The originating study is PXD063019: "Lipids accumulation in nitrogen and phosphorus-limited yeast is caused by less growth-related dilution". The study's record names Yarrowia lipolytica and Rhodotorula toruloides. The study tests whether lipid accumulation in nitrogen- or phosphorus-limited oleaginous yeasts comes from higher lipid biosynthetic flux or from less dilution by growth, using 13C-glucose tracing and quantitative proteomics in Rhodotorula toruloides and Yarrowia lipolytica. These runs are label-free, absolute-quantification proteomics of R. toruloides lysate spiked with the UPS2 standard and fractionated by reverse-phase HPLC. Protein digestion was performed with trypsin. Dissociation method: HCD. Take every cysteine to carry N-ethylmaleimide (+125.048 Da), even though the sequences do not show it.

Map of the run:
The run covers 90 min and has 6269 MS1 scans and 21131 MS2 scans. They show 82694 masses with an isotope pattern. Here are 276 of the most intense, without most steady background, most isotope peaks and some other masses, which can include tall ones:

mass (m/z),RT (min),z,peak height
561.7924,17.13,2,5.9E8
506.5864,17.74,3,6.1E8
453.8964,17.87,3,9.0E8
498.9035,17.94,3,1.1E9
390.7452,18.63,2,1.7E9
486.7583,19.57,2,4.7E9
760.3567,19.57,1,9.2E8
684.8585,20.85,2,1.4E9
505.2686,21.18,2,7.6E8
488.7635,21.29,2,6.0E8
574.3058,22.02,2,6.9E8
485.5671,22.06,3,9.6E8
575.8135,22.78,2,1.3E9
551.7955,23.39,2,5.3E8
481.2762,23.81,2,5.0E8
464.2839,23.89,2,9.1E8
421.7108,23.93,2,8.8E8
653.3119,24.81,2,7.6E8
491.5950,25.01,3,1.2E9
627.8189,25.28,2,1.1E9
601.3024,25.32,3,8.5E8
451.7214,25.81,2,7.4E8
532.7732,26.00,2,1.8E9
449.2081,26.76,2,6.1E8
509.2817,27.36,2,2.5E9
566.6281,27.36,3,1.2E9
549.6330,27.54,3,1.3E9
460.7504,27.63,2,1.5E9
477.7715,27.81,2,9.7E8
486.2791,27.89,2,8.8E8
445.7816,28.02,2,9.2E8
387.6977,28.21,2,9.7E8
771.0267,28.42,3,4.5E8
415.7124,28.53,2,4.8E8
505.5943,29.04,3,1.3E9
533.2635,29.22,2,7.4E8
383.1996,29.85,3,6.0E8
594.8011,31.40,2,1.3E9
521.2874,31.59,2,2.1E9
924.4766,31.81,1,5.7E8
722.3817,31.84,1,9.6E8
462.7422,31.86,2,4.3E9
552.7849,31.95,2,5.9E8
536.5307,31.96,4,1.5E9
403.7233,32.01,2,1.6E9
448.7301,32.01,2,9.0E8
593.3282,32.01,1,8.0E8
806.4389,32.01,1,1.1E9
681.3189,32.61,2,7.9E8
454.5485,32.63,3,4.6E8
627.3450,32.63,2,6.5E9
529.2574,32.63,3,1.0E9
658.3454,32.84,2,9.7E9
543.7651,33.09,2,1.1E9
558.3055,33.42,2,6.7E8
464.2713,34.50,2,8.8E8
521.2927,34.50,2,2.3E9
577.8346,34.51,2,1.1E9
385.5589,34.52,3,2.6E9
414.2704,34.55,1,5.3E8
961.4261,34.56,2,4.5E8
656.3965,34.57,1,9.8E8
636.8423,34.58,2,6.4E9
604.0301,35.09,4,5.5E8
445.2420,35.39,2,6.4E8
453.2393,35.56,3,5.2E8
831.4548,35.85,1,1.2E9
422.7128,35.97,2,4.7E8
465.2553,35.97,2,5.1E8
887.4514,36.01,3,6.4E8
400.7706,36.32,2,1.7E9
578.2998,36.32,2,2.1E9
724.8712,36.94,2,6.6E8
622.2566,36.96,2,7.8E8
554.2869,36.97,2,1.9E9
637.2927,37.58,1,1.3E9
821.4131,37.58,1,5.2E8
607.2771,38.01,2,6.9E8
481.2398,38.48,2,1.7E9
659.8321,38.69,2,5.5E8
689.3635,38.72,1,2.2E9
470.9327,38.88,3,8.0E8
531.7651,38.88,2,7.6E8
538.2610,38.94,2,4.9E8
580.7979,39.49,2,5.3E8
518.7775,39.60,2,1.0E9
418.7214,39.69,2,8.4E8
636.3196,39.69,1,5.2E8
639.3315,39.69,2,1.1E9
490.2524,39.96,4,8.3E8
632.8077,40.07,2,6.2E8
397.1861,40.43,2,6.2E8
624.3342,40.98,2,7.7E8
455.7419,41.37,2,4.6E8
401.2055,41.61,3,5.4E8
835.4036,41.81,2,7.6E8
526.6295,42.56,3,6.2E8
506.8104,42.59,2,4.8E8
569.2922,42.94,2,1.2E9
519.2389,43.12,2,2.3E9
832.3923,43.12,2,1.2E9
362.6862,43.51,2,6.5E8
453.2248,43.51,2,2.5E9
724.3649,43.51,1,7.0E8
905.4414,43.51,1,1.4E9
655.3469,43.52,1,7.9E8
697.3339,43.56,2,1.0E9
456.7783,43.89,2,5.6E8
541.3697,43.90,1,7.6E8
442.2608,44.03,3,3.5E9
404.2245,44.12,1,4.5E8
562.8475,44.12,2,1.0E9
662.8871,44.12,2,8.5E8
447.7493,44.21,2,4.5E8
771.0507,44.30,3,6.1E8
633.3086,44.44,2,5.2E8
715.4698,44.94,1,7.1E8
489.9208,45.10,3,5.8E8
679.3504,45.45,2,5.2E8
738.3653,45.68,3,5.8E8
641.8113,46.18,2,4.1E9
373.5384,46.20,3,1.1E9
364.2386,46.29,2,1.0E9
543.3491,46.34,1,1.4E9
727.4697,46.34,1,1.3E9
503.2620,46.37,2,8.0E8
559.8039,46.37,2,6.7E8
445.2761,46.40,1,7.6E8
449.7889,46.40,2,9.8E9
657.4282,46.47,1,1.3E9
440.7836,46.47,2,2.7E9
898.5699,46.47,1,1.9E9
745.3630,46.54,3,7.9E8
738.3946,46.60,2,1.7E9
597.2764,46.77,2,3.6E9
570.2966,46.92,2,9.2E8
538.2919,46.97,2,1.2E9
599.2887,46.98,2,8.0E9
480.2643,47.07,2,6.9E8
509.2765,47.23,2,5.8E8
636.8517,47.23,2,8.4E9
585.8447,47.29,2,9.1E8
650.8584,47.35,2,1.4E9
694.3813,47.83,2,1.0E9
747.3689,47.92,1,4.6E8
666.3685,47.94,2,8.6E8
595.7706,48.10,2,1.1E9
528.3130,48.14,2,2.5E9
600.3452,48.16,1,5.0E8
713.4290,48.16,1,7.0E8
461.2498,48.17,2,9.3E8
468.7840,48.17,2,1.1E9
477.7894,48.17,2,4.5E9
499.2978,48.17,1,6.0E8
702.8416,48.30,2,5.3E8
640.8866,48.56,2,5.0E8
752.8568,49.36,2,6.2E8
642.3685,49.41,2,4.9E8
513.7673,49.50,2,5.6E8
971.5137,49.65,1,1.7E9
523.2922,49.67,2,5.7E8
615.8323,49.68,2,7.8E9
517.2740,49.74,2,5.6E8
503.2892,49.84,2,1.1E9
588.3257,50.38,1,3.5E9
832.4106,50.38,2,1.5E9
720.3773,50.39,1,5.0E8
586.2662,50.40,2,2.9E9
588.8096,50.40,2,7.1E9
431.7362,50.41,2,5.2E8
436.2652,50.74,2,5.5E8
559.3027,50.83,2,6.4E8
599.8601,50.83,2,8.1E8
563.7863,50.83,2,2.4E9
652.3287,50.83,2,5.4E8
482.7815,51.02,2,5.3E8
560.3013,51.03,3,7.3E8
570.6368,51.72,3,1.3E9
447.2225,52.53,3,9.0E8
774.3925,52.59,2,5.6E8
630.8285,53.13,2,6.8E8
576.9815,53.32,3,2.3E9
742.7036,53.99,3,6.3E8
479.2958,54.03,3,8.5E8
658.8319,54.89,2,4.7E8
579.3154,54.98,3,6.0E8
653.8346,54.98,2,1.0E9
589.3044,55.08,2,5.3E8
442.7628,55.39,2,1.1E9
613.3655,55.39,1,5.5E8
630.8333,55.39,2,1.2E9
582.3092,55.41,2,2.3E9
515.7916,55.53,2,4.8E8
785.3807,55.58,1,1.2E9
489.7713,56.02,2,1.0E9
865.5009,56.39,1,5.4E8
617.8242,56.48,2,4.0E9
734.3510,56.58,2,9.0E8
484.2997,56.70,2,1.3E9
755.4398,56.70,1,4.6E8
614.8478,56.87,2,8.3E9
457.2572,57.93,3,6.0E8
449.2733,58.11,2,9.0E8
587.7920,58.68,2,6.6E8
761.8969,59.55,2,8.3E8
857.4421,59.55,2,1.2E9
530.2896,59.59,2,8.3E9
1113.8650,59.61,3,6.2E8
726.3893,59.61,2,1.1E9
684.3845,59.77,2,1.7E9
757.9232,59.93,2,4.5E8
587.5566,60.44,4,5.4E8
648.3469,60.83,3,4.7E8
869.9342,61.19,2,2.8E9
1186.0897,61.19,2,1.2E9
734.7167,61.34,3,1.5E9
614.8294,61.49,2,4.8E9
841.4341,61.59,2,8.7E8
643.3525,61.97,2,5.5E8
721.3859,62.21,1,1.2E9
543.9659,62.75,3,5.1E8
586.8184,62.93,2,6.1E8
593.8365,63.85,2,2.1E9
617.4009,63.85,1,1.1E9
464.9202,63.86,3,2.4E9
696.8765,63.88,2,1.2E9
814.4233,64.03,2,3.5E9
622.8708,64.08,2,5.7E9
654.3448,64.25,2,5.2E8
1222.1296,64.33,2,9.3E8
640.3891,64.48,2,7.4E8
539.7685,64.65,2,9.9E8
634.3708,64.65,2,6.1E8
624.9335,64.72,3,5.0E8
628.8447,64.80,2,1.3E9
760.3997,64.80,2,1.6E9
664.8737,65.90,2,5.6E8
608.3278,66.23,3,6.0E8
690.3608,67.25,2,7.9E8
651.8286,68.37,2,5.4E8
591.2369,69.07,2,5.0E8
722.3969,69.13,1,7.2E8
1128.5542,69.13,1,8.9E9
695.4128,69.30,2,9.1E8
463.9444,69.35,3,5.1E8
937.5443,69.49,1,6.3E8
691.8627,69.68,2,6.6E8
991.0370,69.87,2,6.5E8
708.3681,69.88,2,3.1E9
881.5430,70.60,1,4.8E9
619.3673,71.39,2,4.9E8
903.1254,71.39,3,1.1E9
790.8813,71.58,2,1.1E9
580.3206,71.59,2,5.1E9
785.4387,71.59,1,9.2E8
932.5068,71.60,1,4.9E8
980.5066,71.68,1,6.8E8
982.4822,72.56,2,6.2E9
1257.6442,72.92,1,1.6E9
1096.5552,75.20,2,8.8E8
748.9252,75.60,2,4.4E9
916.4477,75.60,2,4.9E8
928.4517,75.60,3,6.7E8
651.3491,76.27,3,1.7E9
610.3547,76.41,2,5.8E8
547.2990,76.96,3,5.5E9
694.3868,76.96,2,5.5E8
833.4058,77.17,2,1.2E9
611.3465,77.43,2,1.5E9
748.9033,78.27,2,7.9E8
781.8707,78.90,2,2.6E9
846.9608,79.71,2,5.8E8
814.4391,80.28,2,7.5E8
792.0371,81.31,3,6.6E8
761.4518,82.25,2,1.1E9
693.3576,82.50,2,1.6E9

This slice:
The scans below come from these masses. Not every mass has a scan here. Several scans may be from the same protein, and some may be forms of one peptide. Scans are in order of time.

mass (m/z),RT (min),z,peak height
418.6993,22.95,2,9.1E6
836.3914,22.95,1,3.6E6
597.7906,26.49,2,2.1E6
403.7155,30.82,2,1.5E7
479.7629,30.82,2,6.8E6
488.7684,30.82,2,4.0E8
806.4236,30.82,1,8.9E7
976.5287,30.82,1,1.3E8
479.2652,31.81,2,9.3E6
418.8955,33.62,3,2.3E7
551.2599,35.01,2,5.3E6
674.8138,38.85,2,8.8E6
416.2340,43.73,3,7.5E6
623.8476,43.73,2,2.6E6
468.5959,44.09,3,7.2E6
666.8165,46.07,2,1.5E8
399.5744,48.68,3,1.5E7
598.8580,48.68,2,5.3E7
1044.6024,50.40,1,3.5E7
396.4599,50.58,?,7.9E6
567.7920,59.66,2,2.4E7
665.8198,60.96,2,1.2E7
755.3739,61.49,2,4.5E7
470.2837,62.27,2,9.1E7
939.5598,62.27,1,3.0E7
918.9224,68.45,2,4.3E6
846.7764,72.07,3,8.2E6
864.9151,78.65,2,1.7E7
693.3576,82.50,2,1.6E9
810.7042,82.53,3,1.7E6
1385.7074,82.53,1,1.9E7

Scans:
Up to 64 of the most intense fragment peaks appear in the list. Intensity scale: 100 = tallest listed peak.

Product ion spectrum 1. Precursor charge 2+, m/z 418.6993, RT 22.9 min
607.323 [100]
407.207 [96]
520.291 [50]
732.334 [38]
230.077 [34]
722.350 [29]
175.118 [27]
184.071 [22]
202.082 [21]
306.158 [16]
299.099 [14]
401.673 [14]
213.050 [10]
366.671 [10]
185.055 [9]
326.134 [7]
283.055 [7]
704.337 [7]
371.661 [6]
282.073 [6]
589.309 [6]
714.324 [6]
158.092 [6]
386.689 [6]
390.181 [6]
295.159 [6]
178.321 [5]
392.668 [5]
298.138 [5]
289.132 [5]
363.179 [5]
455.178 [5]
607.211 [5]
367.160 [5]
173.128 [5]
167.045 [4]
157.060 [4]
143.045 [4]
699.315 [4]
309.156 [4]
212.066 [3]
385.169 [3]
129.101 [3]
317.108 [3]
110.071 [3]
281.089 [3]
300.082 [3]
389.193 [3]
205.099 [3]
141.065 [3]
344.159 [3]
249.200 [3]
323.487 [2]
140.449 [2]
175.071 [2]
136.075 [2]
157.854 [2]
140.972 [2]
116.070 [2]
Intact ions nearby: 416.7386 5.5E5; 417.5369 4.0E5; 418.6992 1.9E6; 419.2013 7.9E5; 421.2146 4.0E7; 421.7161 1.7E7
Fragment ions: 158.092 y1-NH3, 175.118 y1, 202.082 a2, 212.066 b2-H2O, 213.050 b2-NH3, 230.077 b2, 289.132 y2-NH3, 295.159 y5-H2O^2, 299.099 b3-H2O, 300.082 b3-NH3, 306.158 y2, 317.108 b3, 389.193 y3-H2O, 390.181 y3-NH3, 407.207 y3, 520.291 y4, 589.309 y5-H2O, 607.323 y5, 704.337 y6-H2O, 722.350 y6
Leading candidate: NDSITMR
Confidence: 0.99
Next best: none close
From: assimilatory sulfite reductase (NADPH) (FGENESH: predicted gene_1.333, A0A0K3C730)

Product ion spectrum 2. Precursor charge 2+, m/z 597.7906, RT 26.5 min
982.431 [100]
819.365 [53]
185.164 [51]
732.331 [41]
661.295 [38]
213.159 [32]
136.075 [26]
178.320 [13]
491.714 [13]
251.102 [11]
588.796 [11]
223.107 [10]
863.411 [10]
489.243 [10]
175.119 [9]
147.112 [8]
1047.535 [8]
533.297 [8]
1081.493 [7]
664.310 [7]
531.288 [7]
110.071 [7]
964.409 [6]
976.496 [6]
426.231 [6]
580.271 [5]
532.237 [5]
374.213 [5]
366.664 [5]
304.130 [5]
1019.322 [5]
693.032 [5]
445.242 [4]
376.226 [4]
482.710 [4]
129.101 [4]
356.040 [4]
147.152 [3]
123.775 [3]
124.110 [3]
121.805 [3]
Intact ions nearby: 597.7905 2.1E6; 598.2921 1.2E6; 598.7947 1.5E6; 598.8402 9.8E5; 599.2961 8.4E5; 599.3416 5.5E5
Fragment ions: 136.075 imm. Y, 175.119 y1, 185.164 a2, 213.159 b2, 223.107 int(YS-CO), 251.102 int(YS), 366.664 y7^2, 374.213 y3, 376.226 b3, 445.242 b4-H2O, 482.710 y9-H2O^2, 489.243 y4, 491.714 y9^2, 532.237 y10-H2O^2, 588.796 precursor-H2O^2, 661.295 y6, 732.331 y7, 819.365 y8, 964.409 y9-H2O, 982.431 y9, 1081.493 y10
Leading candidate: LVYSAGDDQAR
Confidence: 0.99
Next best: none close
From: assimilatory sulfite reductase (NADPH) (FGENESH: predicted gene_1.333, A0A0K3C730)

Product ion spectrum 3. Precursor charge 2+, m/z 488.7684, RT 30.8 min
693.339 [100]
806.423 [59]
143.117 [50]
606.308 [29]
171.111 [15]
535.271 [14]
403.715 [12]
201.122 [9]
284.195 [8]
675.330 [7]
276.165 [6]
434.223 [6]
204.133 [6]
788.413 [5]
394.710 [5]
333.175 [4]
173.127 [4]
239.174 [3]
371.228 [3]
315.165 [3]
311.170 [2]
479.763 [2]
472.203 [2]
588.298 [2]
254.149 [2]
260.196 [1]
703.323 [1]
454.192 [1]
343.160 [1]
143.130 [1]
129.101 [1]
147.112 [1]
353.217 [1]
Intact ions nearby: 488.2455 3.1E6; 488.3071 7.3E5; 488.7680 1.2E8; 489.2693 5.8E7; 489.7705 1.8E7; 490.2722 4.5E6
Fragment ions: 129.101 y1-H2O, 143.117 a2, 147.112 y1, 171.111 b2, 173.127 int(IS-CO), 201.122 int(IS), 204.133 y2, 284.195 b3, 315.165 y3-H2O, 333.175 y3, 353.217 b4-H2O, 371.228 b4, 394.710 y8-H2O^2, 403.715 y8^2, 434.223 y4, 479.763 precursor-H2O^2, 535.271 y5, 588.298 y6-H2O, 606.308 y6, 675.330 y7-H2O, 693.339 y7, 788.413 y8-H2O, 806.423 y8
Leading candidate: GIISATTEGK
Confidence: 0.99
Next best: none close
From: assimilatory sulfite reductase (NADPH) (FGENESH: predicted gene_1.333, A0A0K3C730)

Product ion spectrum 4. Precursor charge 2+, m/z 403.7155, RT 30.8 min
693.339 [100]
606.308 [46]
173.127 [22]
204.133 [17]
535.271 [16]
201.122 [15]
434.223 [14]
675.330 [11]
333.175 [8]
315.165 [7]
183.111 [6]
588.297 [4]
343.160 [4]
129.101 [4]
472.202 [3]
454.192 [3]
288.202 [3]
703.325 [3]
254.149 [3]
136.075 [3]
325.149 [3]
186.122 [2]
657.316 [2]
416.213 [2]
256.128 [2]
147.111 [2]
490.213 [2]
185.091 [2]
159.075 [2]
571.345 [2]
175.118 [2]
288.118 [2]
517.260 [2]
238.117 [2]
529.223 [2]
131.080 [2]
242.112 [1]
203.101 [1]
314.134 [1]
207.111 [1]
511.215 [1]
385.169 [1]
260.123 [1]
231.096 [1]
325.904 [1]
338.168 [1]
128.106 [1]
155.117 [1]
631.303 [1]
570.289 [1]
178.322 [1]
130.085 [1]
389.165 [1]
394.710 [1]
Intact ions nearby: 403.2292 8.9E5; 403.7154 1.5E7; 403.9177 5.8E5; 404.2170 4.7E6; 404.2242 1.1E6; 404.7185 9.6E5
Relative to scan 3, this peptide measures about 170.11 Da lighter. The two peak together, so the shorter may have broken off the longer in the ion source. The peaks in common include scan 3's y1, y2, y3, y4, y5, y6 and y7. Moved by the same mass: that scan's b4 to 201.122 (b2 here).
Fragment ions: 129.101 y1-H2O, 130.085 y1-NH3, 131.080 int(SA-CO), 147.111 y1, 159.075 int(SA), 173.127 a2, 183.111 b2-H2O, 185.091 int(TT-H2O), 186.122 y2-H2O, 201.122 b2, 203.101 int(TT), 204.133 y2, 231.096 int(TE), 242.112 int(SAT-H2O), 254.149 b3-H2O, 260.123 int(SAT), 288.118 int(TEG), 315.165 y3-H2O, 333.175 y3, 338.168 y7-H2O^2, 389.165 int(TTEG), 394.710 precursor-H2O^2, 416.213 y4-H2O, 434.223 y4, 517.260 y5-H2O, 535.271 y5, 588.297 y6-H2O, 606.308 y6, 675.330 y7-H2O, 693.339 y7
Leading candidate: ISATTEGK
Confidence: 0.99
Next best: none close
From: assimilatory sulfite reductase (NADPH) (FGENESH: predicted gene_1.333, A0A0K3C730)

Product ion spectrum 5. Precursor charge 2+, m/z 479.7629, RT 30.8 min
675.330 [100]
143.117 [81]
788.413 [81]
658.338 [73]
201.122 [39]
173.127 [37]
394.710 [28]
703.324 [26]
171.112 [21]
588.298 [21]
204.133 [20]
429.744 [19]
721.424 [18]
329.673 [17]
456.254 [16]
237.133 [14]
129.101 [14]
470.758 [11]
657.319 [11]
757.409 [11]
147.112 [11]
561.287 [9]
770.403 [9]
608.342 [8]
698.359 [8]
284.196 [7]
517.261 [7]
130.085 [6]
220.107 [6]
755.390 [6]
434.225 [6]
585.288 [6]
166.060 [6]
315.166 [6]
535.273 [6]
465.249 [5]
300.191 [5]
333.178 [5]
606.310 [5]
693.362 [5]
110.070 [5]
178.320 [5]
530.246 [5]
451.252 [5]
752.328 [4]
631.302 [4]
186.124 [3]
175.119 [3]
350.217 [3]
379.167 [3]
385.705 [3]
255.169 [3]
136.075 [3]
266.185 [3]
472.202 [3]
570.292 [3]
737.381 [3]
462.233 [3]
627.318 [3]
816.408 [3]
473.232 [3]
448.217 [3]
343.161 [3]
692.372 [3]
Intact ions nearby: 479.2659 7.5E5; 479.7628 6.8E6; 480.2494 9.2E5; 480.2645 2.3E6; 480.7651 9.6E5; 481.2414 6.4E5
Fragment ions: nothing assigned
Leading candidate: no peptide assigned

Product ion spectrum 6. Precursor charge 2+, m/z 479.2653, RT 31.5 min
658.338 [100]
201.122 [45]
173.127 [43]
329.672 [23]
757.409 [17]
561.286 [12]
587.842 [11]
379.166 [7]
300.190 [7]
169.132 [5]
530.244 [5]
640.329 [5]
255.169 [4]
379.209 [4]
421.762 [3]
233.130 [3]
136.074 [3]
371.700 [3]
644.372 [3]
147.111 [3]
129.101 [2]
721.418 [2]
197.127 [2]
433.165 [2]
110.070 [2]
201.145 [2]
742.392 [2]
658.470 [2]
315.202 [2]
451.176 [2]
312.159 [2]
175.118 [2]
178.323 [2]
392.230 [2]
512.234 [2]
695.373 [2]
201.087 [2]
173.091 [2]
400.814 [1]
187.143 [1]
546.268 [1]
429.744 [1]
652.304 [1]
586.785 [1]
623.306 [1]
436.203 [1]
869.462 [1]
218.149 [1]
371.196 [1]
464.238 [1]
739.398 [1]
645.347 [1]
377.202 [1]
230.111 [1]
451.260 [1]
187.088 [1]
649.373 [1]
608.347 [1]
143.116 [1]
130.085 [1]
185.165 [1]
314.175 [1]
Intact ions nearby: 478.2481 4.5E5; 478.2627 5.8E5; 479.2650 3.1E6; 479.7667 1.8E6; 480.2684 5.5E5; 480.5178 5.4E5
Fragment ions: 129.101 y1-H2O, 130.085 y1-NH3, 147.111 y1, 169.132 int(VP-CO), 173.127 a2, 197.127 int(VP), 201.122 b2, 300.190 b3, 329.672 y6^2, 377.202 y3, 379.209 y7^2, 464.238 y4, 512.234 int(PPSTE), 561.286 y5, 640.329 y6-H2O, 658.338 y6, 739.398 y7-H2O, 757.409 y7
Leading candidate: SLVPPSTEK
Confidence: 0.99
Next best: none close
From: assimilatory sulfite reductase (NADPH) (FGENESH: predicted gene_1.333, A0A0K3C730)

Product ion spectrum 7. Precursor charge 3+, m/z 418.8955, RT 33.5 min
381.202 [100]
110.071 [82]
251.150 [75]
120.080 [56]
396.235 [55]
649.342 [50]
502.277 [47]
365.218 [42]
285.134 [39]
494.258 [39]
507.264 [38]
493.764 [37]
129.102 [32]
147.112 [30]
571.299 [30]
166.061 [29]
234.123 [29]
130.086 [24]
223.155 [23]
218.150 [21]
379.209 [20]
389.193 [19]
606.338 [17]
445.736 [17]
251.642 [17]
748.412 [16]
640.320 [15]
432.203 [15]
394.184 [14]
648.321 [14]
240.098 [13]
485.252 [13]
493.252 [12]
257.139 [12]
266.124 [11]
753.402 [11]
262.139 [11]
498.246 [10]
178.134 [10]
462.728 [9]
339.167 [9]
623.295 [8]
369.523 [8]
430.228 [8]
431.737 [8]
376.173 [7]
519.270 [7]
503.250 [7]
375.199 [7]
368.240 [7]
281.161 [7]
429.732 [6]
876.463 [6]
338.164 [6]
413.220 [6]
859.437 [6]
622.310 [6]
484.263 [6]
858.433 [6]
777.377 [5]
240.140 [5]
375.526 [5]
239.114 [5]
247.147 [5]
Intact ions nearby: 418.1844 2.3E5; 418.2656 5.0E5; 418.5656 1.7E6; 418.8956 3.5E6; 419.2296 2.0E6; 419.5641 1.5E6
Fragment ions: 110.071 imm. H, 120.080 imm. F, 129.102 y1-H2O, 130.086 y1-NH3, 147.112 y1, 218.150 y2, 223.155 a2, 251.150 b2, 251.642 y4^2, 257.139 int(FH-CO), 266.124 int(HQ), 285.134 int(FH), 365.218 y3, 379.209 b3, 381.202 y9^3, 394.184 int(HQQ), 413.220 precursor-NH3^3, 430.228 y7-NH3^2, 432.203 int(FHF), 445.736 b7^2, 484.263 y4-H2O, 485.252 y4-NH3, 493.252 int(HQQV), 494.258 y8-NH3^2, 502.277 y4, 507.264 b4, 519.270 b8^2, 571.299 y9^2, 606.338 b5, 649.342 y5, 748.412 y6, 753.402 b6, 859.437 y7-NH3, 876.463 y7
Leading candidate: LHQQVFHFAK
Confidence: 0.99
Next best: none close
From: assimilatory sulfite reductase (NADPH) (FGENESH: predicted gene_1.333, A0A0K3C730)

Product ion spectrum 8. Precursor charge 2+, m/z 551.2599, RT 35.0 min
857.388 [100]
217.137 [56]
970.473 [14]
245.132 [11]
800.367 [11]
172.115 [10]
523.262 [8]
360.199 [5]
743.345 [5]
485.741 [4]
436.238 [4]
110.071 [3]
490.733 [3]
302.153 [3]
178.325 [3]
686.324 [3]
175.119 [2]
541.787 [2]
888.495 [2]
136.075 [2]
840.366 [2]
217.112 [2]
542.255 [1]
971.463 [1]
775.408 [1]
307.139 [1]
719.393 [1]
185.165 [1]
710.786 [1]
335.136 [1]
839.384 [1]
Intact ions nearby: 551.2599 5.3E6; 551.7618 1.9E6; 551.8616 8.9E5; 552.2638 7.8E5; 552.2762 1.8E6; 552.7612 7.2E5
Fragment ions: 136.075 imm. Y, 175.119 y1, 217.137 a2, 245.132 b2, 302.153 b3, 335.136 int(GGGY), 360.199 y3, 485.741 y9^2, 523.262 y4, 542.255 precursor-H2O^2, 686.324 y5, 743.345 y6, 800.367 y7, 840.366 y8-NH3, 857.388 y8, 970.473 y9
Leading candidate: MLGGGYYGQR
Confidence: 0.99
Next best: none close
From: assimilatory sulfite reductase (NADPH) (FGENESH: predicted gene_1.333, A0A0K3C730)

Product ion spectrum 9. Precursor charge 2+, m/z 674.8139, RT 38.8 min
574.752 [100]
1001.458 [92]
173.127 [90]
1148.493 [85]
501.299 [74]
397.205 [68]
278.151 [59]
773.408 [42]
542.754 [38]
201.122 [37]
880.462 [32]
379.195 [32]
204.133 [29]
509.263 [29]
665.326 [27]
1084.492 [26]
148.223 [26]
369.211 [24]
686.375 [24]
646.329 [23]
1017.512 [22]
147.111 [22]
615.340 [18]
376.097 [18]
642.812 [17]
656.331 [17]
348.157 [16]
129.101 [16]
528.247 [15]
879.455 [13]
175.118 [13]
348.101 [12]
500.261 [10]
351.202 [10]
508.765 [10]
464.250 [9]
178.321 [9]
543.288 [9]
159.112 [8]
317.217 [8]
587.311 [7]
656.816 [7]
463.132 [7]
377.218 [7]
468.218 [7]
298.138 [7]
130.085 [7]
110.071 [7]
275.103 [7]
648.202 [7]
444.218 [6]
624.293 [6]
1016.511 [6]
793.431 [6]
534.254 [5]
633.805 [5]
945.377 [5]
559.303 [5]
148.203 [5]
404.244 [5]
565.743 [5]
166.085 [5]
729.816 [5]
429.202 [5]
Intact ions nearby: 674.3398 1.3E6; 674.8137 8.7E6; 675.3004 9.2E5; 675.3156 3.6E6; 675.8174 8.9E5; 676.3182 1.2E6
Fragment ions: 129.101 y1-H2O, 130.085 y1-NH3, 147.111 y1, 173.127 a2, 201.122 b2, 204.133 y2, 317.217 y3, 348.101 int(M[+15.9949]C-CO), 348.157 b3, 376.097 int(M[+15.9949]C), 404.244 y4, 501.299 y5, 542.754 y10-CH4SO^2, 565.743 y10-H2O^2, 574.752 y10^2, 615.340 y6, 624.293 y11^2, 642.812 precursor-CH4SO^2, 686.375 y7, 773.408 y8, 945.377 b8, 1001.458 y9, 1148.493 y10
Leading candidate: TVM[+15.9949]CSANPSLGK
Confidence: 0.99
Next best: none close
From: assimilatory sulfite reductase (NADPH) (FGENESH: predicted gene_1.333, A0A0K3C730)

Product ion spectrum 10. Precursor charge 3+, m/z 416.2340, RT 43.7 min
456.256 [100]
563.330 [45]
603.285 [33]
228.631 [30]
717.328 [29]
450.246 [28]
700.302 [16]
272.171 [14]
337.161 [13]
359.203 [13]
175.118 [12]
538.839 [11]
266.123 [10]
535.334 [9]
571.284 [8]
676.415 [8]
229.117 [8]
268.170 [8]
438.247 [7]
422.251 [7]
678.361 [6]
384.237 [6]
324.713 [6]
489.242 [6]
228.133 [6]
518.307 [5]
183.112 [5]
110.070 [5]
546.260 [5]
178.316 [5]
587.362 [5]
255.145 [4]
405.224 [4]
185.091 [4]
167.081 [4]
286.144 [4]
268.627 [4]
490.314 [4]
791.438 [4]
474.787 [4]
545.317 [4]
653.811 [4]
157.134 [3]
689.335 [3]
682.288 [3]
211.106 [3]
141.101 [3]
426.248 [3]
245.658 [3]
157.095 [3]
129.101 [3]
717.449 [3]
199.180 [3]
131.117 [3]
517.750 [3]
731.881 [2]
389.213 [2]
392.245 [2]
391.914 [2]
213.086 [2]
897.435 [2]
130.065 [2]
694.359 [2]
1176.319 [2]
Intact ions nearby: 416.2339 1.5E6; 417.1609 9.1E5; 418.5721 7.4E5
Fragment ions: 110.070 imm. H, 157.095 int(PS-CO), 167.081 int(PS-H2O), 175.118 y1, 185.091 int(PS), 213.086 int(DP), 228.631 y4^2, 229.117 int(LD), 255.145 y2-NH3, 266.123 b3, 272.171 y2, 286.144 y5^2, 337.161 b4, 359.203 y3, 422.251 a5, 438.247 y4-H2O, 450.246 b5, 456.256 y4, 535.334 a6, 545.317 b6-H2O, 563.330 b6, 571.284 y5, 676.415 b7, 791.438 b8
Leading candidate: AGHALLLDPSPR
Confidence: 0.99
Next best: none close
From: Mei4-dependent protein 6 (AAT19DRAFT_12021, A0A2T0AF33)

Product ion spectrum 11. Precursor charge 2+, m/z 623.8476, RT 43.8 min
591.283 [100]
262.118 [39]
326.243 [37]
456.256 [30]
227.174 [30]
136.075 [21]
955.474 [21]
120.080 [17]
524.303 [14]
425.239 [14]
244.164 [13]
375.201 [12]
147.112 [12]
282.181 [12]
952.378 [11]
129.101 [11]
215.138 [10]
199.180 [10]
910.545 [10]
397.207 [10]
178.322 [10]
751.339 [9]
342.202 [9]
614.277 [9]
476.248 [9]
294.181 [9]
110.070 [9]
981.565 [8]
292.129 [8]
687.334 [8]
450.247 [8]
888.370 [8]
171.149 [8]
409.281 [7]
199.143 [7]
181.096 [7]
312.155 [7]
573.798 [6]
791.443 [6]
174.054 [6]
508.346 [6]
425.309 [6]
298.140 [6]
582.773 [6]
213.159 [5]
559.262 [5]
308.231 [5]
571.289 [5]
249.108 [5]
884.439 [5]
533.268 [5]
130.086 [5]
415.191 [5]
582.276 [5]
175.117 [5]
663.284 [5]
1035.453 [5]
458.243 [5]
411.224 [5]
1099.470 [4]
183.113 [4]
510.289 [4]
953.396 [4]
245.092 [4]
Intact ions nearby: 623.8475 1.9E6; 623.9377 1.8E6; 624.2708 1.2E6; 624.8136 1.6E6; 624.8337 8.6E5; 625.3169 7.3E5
Same neutral mass as scan 10, at another charge and at about the same time. Shared peaks include that scan's b5, b8, y1, y4 and y5.
Fragment ions: 110.070 imm. H, 175.117 y1, 450.247 b5, 456.256 y4, 571.289 y5, 791.443 b8, 910.545 y8, 981.565 y9
Leading candidate: AGHALLLDPSPR
Confidence: 0.90
Next best: none close
From: Mei4-dependent protein 6 (AAT19DRAFT_12021, A0A2T0AF33)

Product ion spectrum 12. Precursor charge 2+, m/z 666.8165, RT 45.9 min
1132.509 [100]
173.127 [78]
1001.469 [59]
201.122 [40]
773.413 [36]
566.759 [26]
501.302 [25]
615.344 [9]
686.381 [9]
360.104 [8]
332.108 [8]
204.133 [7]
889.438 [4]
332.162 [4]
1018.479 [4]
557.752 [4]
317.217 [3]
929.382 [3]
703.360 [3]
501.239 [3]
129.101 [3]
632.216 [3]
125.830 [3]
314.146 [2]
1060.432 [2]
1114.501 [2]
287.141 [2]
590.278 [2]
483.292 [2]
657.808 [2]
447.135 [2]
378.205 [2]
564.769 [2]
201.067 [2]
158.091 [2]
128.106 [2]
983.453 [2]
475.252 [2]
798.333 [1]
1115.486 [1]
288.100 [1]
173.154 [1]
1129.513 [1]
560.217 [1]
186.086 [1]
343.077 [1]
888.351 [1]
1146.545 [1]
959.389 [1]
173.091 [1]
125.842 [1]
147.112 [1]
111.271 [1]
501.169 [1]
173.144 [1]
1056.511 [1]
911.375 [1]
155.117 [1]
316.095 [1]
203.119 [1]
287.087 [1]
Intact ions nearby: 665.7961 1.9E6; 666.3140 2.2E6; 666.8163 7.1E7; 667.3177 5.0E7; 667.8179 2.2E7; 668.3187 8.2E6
Relative to scan 9, the neutral mass is about 15.99 Da lighter. The peaks in common include that scan's y1, y2, y3, y5, y6, y7, y8 and y9. Shifted by that mass, divided by the ion's charge: that scan's b3 to 332.162, b8 to 929.382, y10 to 1132.509, y10^2 to 566.759.
Fragment ions: 129.101 y1-H2O, 147.112 y1, 173.127 a2, 201.122 b2, 204.133 y2, 288.100 int(CS-CO), 316.095 int(CS), 317.217 y3, 332.108 int(MC-CO), 332.162 b3, 360.104 int(MC), 378.205 y8-H2O^2, 447.135 int(MCS), 483.292 y5-H2O, 501.239 y9^2, 501.302 y5, 557.752 y10-H2O^2, 560.217 b4, 566.759 y10^2, 615.344 y6, 657.808 precursor-H2O^2, 686.381 y7, 773.413 y8, 911.375 b8-H2O, 929.382 b8, 983.453 y9-H2O, 1001.469 y9, 1114.501 y10-H2O, 1115.486 y10-NH3, 1132.509 y10
Leading candidate: TVMCSANPSLGK
Confidence: 0.99
Next best: none close
From: assimilatory sulfite reductase (NADPH) (FGENESH: predicted gene_1.333, A0A0K3C730)
Probably co-isolated: NAQEWLDAGAEK [z=2] - 186.086 b2, 314.146 b3, 475.252 y5, 590.278 y6, 703.360 y7, 889.438 y8, 1018.479 y9, 1146.545 y10

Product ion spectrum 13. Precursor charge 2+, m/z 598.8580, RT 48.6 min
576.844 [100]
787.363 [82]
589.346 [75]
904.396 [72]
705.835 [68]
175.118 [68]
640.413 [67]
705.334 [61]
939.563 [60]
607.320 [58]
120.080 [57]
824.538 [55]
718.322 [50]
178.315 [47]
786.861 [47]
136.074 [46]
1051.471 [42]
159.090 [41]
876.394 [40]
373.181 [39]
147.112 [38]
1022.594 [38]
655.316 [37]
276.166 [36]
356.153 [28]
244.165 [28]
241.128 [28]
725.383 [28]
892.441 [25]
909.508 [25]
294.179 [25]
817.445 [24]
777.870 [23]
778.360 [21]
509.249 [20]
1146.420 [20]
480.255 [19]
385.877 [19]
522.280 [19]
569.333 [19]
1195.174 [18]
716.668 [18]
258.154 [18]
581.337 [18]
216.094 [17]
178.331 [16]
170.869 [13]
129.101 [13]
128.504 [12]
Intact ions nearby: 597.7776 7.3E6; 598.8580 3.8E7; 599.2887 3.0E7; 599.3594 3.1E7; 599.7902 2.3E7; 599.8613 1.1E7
Fragment ions: 175.118 y1, 241.128 b2-NH3, 258.154 b2, 356.153 b3-NH3, 373.181 b3, 640.413 y6, 725.383 b7, 824.538 y8, 909.508 b9, 939.563 y9, 1022.594 b10
Leading candidate: TRDLAPALALR
Confidence: 0.99
Next best: none close
From: assimilatory sulfite reductase (NADPH) (FGENESH: predicted gene_1.333, A0A0K3C730)

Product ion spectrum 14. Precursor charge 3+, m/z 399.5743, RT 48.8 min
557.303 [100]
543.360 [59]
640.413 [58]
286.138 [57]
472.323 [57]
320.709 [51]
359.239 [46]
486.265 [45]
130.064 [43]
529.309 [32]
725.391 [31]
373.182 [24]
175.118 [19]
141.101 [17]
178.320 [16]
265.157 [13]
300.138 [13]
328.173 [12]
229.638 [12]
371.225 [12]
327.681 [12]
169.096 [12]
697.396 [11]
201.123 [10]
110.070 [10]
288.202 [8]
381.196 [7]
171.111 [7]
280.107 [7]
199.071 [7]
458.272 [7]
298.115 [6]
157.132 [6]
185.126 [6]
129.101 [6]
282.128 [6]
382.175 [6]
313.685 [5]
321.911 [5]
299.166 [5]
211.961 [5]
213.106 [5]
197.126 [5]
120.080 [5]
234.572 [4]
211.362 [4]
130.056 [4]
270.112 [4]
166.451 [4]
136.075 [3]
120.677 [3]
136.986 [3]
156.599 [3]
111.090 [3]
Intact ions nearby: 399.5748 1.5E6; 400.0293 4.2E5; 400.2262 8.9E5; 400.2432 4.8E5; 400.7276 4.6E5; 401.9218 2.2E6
The same neutral mass as scan 13, in a different charge state and at about the same time. Recurring here: scan 13's b3, b7, y1 and y6.
Fragment ions: 141.101 int(AP-CO), 157.132 int(LA-CO), 169.096 int(AP), 175.118 y1, 185.126 int(LA), 288.202 y2, 320.709 y6^2, 327.681 b6^2, 359.239 y3, 373.182 b3, 458.272 a4, 472.323 y4, 486.265 b4, 529.309 a5, 543.360 y5, 557.303 b5, 640.413 y6, 697.396 a7, 725.391 b7
Leading candidate: TRDLAPALALR
Confidence: 0.99
Next best: none close
From: assimilatory sulfite reductase (NADPH) (FGENESH: predicted gene_1.333, A0A0K3C730)

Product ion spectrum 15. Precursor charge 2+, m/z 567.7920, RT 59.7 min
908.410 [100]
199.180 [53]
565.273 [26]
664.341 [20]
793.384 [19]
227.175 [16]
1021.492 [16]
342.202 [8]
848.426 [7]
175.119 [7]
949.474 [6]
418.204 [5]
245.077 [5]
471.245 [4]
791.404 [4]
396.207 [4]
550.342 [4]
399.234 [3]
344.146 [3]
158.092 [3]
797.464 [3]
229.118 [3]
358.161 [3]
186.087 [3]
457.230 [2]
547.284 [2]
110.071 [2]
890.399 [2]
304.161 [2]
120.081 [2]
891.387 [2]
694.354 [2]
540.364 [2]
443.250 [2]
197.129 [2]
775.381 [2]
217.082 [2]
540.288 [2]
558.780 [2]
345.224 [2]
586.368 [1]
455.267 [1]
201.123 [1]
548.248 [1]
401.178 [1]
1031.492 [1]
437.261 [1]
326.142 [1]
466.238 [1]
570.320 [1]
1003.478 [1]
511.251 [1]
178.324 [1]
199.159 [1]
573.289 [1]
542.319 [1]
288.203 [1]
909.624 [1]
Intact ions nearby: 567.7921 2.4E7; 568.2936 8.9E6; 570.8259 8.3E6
Fragment ions: 120.081 imm. F, 158.092 y1-NH3, 175.119 y1, 199.180 a2, 201.123 int(LD-CO), 217.082 int(DE-CO), 227.175 b2, 229.118 int(LD), 245.077 int(DE), 304.161 y2, 342.202 b3, 344.146 int(DEV), 358.161 int(LDE), 401.178 y3-NH3, 418.204 y3, 443.250 a4, 457.230 int(LDEV), 471.245 b4, 511.251 y8^2, 548.248 y4-NH3, 565.273 y4, 664.341 y5, 793.384 y6, 890.399 y7-H2O, 891.387 y7-NH3, 908.410 y7, 1003.478 y8-H2O, 1021.492 y8
Leading candidate: LLDEVFNER
Confidence: 0.99
Next best: none close
From: assimilatory sulfite reductase (NADPH) (FGENESH: predicted gene_1.333, A0A0K3C730)

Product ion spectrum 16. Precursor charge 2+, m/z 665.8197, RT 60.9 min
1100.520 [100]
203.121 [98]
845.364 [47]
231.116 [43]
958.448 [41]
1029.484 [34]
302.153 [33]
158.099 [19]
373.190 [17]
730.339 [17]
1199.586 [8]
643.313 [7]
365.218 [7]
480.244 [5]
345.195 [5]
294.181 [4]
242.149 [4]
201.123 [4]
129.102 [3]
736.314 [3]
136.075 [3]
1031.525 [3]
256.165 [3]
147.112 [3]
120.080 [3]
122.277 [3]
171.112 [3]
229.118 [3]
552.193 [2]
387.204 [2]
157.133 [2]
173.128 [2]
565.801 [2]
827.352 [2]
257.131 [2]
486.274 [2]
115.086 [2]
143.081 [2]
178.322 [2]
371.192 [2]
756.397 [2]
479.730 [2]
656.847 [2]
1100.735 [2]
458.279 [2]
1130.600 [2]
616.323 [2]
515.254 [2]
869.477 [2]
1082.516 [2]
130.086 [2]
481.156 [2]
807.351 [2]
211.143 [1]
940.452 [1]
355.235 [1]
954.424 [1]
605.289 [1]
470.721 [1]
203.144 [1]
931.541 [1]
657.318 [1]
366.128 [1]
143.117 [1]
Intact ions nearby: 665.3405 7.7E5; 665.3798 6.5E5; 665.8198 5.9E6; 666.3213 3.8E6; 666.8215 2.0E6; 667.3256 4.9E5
Fragment ions: 115.086 int(AA-CO), 120.080 imm. F, 129.102 y1-H2O, 130.086 y1-NH3, 136.075 imm. Y, 143.081 int(AA), 143.117 int(VA-CO), 147.112 y1, 171.112 int(VA), 201.123 int(ID-CO), 203.121 a2, 229.118 int(ID), 231.116 b2, 242.149 int(VAA), 256.165 int(AAI), 294.181 y2, 302.153 b3, 345.195 a4, 355.235 int(VAAI), 365.218 y3, 366.128 int(DSY), 371.192 int(AAID), 373.190 b4, 458.279 a5, 470.721 y8-H2O^2, 479.730 y8^2, 480.244 y4, 481.156 int(DSYD), 486.274 b5, 515.254 y9^2, 643.313 y5, 730.339 y6, 827.352 y7-H2O, 845.364 y7, 958.448 y8, 1029.484 y9, 1082.516 y10-H2O, 1100.520 y10, 1199.586 y11
Leading candidate: MVAAIDSYDAFK
Confidence: 0.99
Next best: none close
From: Thioredoxin (FGENESH: predicted gene_1.491, A0A0K3C808)

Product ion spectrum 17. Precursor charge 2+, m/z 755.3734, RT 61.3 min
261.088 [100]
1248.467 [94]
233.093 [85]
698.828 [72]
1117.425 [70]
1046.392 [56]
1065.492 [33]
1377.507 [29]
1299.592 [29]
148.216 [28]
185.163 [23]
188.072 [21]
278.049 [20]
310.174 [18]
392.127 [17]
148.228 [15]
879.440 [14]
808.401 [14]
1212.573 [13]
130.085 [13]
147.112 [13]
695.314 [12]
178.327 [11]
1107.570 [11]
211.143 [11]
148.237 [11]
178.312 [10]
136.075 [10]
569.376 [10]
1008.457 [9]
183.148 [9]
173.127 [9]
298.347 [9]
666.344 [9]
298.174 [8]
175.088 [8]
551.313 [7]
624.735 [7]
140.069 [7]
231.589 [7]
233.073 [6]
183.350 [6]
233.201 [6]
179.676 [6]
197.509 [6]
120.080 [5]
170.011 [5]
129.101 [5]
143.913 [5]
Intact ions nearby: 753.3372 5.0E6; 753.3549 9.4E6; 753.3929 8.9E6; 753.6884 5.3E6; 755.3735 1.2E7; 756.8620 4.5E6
Fragment ions: 120.080 imm. F, 129.101 y1-H2O, 130.085 y1-NH3, 147.112 y1, 183.148 a2, 211.143 b2, 298.174 b3, 695.314 y7, 698.828 y14^2, 808.401 y8, 879.440 y9, 1065.492 y11, 1212.573 y12, 1299.592 y13
Leading candidate: LPSFGEALESTSGSK
Confidence: 0.99
Next best: none close
From: assimilatory sulfite reductase (NADPH) (FGENESH: predicted gene_1.333, A0A0K3C730)

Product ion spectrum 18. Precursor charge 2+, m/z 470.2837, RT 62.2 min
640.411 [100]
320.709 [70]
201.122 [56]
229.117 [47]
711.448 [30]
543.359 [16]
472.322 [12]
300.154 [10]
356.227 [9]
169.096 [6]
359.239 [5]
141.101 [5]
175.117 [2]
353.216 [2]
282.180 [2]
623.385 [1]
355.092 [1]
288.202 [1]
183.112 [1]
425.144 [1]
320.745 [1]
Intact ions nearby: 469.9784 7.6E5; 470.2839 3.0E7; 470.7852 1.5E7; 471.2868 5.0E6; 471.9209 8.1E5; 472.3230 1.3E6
Relative to scan 14, this peptide measures about 257.15 Da lighter. Recurring here: that scan's y1, y2, y3, y4, y5, y6 and y6^2. Moved by the same mass: scan 14's b4 to 229.117 (b2 here), b5 to 300.154 (b3 here).
Fragment ions: 141.101 int(AP-CO), 169.096 int(AP), 175.117 y1, 201.122 a2, 229.117 b2, 282.180 int(LAP), 288.202 y2, 300.154 b3, 320.709 y6^2, 353.216 int(LAPA), 356.227 y7^2, 359.239 y3, 472.322 y4, 543.359 y5, 623.385 y6-NH3, 640.411 y6, 711.448 y7
Leading candidate: DLAPALALR
Confidence: 0.99
Next best: none close
From: assimilatory sulfite reductase (NADPH) (FGENESH: predicted gene_1.333, A0A0K3C730)

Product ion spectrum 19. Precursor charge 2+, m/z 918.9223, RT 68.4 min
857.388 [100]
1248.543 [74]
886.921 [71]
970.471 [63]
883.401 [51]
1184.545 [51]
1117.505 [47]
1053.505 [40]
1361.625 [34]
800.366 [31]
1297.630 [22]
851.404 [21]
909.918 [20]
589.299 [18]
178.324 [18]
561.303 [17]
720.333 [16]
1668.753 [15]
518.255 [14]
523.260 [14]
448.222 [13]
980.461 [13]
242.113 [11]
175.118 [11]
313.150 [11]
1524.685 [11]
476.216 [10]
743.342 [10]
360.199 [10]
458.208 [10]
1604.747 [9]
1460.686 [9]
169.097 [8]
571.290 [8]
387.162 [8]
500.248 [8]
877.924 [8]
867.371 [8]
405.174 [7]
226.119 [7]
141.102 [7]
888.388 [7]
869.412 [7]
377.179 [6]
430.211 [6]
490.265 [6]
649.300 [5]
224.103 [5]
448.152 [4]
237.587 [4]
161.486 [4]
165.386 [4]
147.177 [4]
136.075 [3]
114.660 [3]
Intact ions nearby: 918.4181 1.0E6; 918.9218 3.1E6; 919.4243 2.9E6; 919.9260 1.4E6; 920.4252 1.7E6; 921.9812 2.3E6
Compared with scan 8, the neutral mass is about 735.32 Da heavier. Shared peaks include scan 8's y1, y3, y4, y6, y7, y8 and y9. Moved by the same mass: scan 8's b2 to 980.461 (b9 here).
Fragment ions: 136.075 imm. Y, 141.102 a2, 169.097 b2, 175.118 y1, 224.103 int(PGS-H2O), 226.119 b3, 242.113 int(PGS), 313.150 b4, 360.199 y3, 405.174 int(PGSY), 458.208 b5-H2O, 476.216 b5, 523.260 y4, 561.303 a6, 571.290 b6-H2O, 589.299 b6, 649.300 int(PGSYLM), 720.333 b7, 743.342 y6, 800.366 y7, 851.404 y16-CH4SO^2, 857.388 y8, 867.371 b8, 883.401 y16^2, 886.921 precursor-CH4SO^2, 909.918 precursor-H2O^2, 970.471 y9, 980.461 b9, 1053.505 y10-CH4SO, 1117.505 y10, 1184.545 y11-CH4SO, 1248.543 y11, 1297.630 y12-CH4SO, 1361.625 y12, 1460.686 y13-CH4SO, 1524.685 y13, 1604.747 y15-CH4SO, 1668.753 y15
Leading candidate: APGSYLMM[+15.9949]LGGGYYGQR
Confidence: 0.99
Next best: none close
From: assimilatory sulfite reductase (NADPH) (FGENESH: predicted gene_1.333, A0A0K3C730)

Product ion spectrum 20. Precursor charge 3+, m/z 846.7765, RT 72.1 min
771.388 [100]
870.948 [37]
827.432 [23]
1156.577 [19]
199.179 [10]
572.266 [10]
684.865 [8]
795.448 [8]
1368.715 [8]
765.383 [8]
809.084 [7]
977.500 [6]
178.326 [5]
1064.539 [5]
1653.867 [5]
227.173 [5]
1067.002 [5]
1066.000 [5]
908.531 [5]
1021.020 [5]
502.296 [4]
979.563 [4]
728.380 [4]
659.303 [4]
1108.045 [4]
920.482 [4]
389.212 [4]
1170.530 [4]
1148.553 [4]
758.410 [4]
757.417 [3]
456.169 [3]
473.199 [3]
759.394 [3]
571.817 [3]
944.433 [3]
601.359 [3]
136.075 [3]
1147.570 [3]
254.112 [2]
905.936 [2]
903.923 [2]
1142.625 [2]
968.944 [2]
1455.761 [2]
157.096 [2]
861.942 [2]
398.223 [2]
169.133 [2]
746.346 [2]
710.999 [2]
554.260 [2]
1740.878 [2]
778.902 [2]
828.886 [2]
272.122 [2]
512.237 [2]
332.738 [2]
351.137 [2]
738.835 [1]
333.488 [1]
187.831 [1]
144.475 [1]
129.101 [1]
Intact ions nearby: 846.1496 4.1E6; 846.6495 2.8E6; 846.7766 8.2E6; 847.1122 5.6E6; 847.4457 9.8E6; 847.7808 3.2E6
Fragment ions: 129.101 y1-H2O, 136.075 imm. Y, 199.179 a2, 227.173 b2, 254.112 int(PSS-H2O), 272.122 int(PSS), 389.212 y4, 398.223 y8^2, 473.199 int(PSSSN), 502.296 y5, 512.237 int(PTSPE), 571.817 y11^2, 572.266 int(PSSSNV), 601.359 y6, 684.865 y13^2, 728.380 y14^2, 771.388 y23^3, 778.902 y15^2, 795.448 y8, 809.084 y24^3, 827.432 y16^2, 861.942 y17-H2O^2, 870.948 y17^2, 908.531 y9, 920.482 y18^2, 977.500 y19^2, 979.563 y10, 1021.020 y20^2, 1064.539 y21^2, 1108.045 y22^2, 1142.625 y11, 1147.570 y23-H2O^2, 1156.577 y23^2, 1368.715 y13, 1455.761 y14, 1653.867 y16, 1740.878 y17
Leading candidate: LLPSSSNVSPTSPEYALGHVLGANK
Confidence: 0.99
Next best: none close
From: assimilatory sulfite reductase (NADPH) (FGENESH: predicted gene_1.333, A0A0K3C730)

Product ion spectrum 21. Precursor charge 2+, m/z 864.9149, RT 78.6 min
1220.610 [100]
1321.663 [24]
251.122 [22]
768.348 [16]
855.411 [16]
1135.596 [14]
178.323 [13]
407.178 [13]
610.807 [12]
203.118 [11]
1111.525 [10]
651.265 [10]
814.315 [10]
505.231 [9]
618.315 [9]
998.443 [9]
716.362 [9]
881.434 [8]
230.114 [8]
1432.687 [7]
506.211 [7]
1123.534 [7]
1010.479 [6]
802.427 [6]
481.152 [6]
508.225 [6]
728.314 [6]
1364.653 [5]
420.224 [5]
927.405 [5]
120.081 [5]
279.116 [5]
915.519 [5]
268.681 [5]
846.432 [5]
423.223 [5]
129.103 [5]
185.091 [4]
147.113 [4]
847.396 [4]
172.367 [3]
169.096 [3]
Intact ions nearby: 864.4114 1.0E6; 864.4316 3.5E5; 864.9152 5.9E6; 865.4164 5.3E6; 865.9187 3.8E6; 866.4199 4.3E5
Fragment ions: 129.103 y1-H2O, 147.113 y1, 481.152 b3, 505.231 y4, 618.315 y5, 651.265 b5, 802.427 y7, 814.315 b6, 915.519 y8, 927.405 b7, 998.443 b8, 1111.525 b9, 1135.596 y10
Leading candidate: CHDLGYIAILDENK
Confidence: 0.99
Next best: none close
From: assimilatory sulfite reductase (NADPH) (FGENESH: predicted gene_1.333, A0A0K3C730)
Probably co-isolated: FMQTPLEIYVDDEK [z=2] - 279.116 b2, 407.178 b3, 506.211 y4, 508.225 b4, 768.348 y6, 881.434 y7, 1220.610 y10, 1321.663 y11

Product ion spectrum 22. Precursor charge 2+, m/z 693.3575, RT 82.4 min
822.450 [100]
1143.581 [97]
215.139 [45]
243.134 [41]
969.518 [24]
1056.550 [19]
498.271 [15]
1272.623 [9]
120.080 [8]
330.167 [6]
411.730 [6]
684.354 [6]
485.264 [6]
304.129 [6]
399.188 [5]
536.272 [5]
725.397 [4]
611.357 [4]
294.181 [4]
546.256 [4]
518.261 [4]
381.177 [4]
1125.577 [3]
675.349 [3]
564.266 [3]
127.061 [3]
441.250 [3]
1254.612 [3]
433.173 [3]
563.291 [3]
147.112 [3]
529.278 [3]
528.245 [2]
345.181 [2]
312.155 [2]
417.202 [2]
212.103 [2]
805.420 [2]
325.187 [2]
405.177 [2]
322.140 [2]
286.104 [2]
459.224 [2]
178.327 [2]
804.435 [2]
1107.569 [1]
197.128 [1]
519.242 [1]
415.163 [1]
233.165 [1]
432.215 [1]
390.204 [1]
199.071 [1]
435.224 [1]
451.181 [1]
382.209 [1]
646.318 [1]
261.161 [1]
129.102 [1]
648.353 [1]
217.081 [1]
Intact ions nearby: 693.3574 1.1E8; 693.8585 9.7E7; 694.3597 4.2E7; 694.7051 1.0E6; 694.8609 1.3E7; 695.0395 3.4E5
Fragment ions: 120.080 imm. F, 129.102 y1-H2O, 147.112 y1, 199.071 int(ES-H2O), 212.103 int(PN), 215.139 a2, 217.081 int(ES), 243.134 b2, 294.181 y2, 304.129 int(SSF-H2O), 312.155 b3-H2O, 322.140 int(SSF), 325.187 int(PNI), 330.167 b3, 382.209 int(PNIG), 399.188 b4-H2O, 411.730 y7^2, 417.202 b4, 441.250 y3, 451.181 int(ESSF), 485.264 y8^2, 498.271 y4, 529.278 int(PNIGF), 536.272 a5, 546.256 b5-H2O, 563.291 y10-H2O^2, 564.266 b5, 611.357 y5, 684.354 precursor-H2O^2, 725.397 y6, 805.420 y7-NH3, 822.450 y7, 969.518 y8, 1056.550 y9, 1125.577 y10-H2O, 1143.581 y10, 1254.612 y11-H2O, 1272.623 y11
Leading candidate: LESSFPNIGFFK
Confidence: 0.99
Next best: none close
From: Thioredoxin (FGENESH: predicted gene_1.491, A0A0K3C808)

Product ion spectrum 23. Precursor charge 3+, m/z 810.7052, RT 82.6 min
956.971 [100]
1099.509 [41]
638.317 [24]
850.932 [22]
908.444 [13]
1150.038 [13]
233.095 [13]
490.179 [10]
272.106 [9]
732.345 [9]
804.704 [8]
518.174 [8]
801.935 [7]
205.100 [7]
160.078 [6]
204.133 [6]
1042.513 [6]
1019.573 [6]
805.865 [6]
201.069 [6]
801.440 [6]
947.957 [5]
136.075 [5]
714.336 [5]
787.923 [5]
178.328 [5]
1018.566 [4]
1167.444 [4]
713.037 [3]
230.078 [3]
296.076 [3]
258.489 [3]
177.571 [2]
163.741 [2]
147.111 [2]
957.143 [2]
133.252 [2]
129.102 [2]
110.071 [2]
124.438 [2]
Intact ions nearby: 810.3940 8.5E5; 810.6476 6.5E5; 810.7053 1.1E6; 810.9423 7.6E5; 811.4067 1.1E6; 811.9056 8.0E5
Fragment ions: 129.102 y1-H2O, 147.111 y1, 204.133 y2, 205.100 a2, 233.095 b2, 272.106 b3-H2O, 490.179 a4, 518.174 b4, 714.336 y18^3, 804.704 precursor-H2O^3, 850.932 y15^2, 908.444 y16^2, 947.957 y17-H2O^2, 956.971 y17^2, 1099.509 y19^2, 1150.038 y20^2
Leading candidate: MTGCPN[+0.9840]GCARPWAAEIAFVGK
Confidence: 0.90
Next best: none close
From: assimilatory sulfite reductase (NADPH) (FGENESH: predicted gene_1.333, A0A0K3C730)

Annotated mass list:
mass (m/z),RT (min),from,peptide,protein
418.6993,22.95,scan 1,NDSITMR,assimilatory sulfite reductase (NADPH) (A0A0K3C730)
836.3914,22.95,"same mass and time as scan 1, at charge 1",NDSITMR,assimilatory sulfite reductase (NADPH) (A0A0K3C730)
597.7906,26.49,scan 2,LVYSAGDDQAR,assimilatory sulfite reductase (NADPH) (A0A0K3C730)
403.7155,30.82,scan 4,ISATTEGK,assimilatory sulfite reductase (NADPH) (A0A0K3C730)
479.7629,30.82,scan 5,no label,-
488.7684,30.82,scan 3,GIISATTEGK,assimilatory sulfite reductase (NADPH) (A0A0K3C730)
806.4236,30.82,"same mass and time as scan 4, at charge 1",ISATTEGK,assimilatory sulfite reductase (NADPH) (A0A0K3C730)
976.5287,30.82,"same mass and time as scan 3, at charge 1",GIISATTEGK,assimilatory sulfite reductase (NADPH) (A0A0K3C730)
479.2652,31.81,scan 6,SLVPPSTEK,assimilatory sulfite reductase (NADPH) (A0A0K3C730)
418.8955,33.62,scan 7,LHQQVFHFAK,assimilatory sulfite reductase (NADPH) (A0A0K3C730)
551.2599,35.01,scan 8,MLGGGYYGQR,assimilatory sulfite reductase (NADPH) (A0A0K3C730)
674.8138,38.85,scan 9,TVM[+15.9949]CSANPSLGK,assimilatory sulfite reductase (NADPH) (A0A0K3C730)
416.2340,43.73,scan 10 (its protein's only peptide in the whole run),AGHALLLDPSPR,Mei4-dependent protein 6 (A0A2T0AF33) (rests on one peptide)
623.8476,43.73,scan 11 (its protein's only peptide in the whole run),AGHALLLDPSPR,Mei4-dependent protein 6 (A0A2T0AF33) (rests on one peptide)
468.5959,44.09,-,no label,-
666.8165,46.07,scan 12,TVMCSANPSLGK,assimilatory sulfite reductase (NADPH) (A0A0K3C730)
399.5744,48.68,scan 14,TRDLAPALALR,assimilatory sulfite reductase (NADPH) (A0A0K3C730)
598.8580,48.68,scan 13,TRDLAPALALR,assimilatory sulfite reductase (NADPH) (A0A0K3C730)
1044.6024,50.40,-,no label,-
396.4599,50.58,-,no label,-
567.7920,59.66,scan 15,LLDEVFNER,assimilatory sulfite reductase (NADPH) (A0A0K3C730)
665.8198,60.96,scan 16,MVAAIDSYDAFK,Thioredoxin (A0A0K3C808)
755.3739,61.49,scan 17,LPSFGEALESTSGSK,assimilatory sulfite reductase (NADPH) (A0A0K3C730)
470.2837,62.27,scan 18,DLAPALALR,assimilatory sulfite reductase (NADPH) (A0A0K3C730)
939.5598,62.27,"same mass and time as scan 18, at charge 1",DLAPALALR,assimilatory sulfite reductase (NADPH) (A0A0K3C730)
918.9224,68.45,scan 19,APGSYLMM[+15.9949]LGGGYYGQR,assimilatory sulfite reductase (NADPH) (A0A0K3C730)
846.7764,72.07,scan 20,LLPSSSNVSPTSPEYALGHVLGANK,assimilatory sulfite reductase (NADPH) (A0A0K3C730)
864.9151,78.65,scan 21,CHDLGYIAILDENK,assimilatory sulfite reductase (NADPH) (A0A0K3C730)
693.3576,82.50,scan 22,LESSFPNIGFFK,Thioredoxin (A0A0K3C808)
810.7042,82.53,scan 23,MTGCPN[+0.9840]GCARPWAAEIAFVGK,assimilatory sulfite reductase (NADPH) (A0A0K3C730)
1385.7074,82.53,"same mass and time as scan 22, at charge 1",LESSFPNIGFFK,Thioredoxin (A0A0K3C808)

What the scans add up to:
- Scans 1, 2, 3, 4, 6, 7, 8, 9, 12, 13, 14, 15, 17, 18, 19, 20, 21 and 23: 16 peptides of assimilatory sulfite reductase (NADPH) (FGENESH: predicted gene_1.333, A0A0K3C730). These scans cover residues 272-282, 288-298, 432-440, 535-543, 553-577, 805-819, 1148-1169, 1229-1242, 1468-1512 and 1555-1564 of its 1573 residues.
- Scans 16 and 22: 2 peptides of Thioredoxin (FGENESH: predicted gene_1.491, A0A0K3C808). These scans cover residues 1-12 and 45-56 of its 108 residues.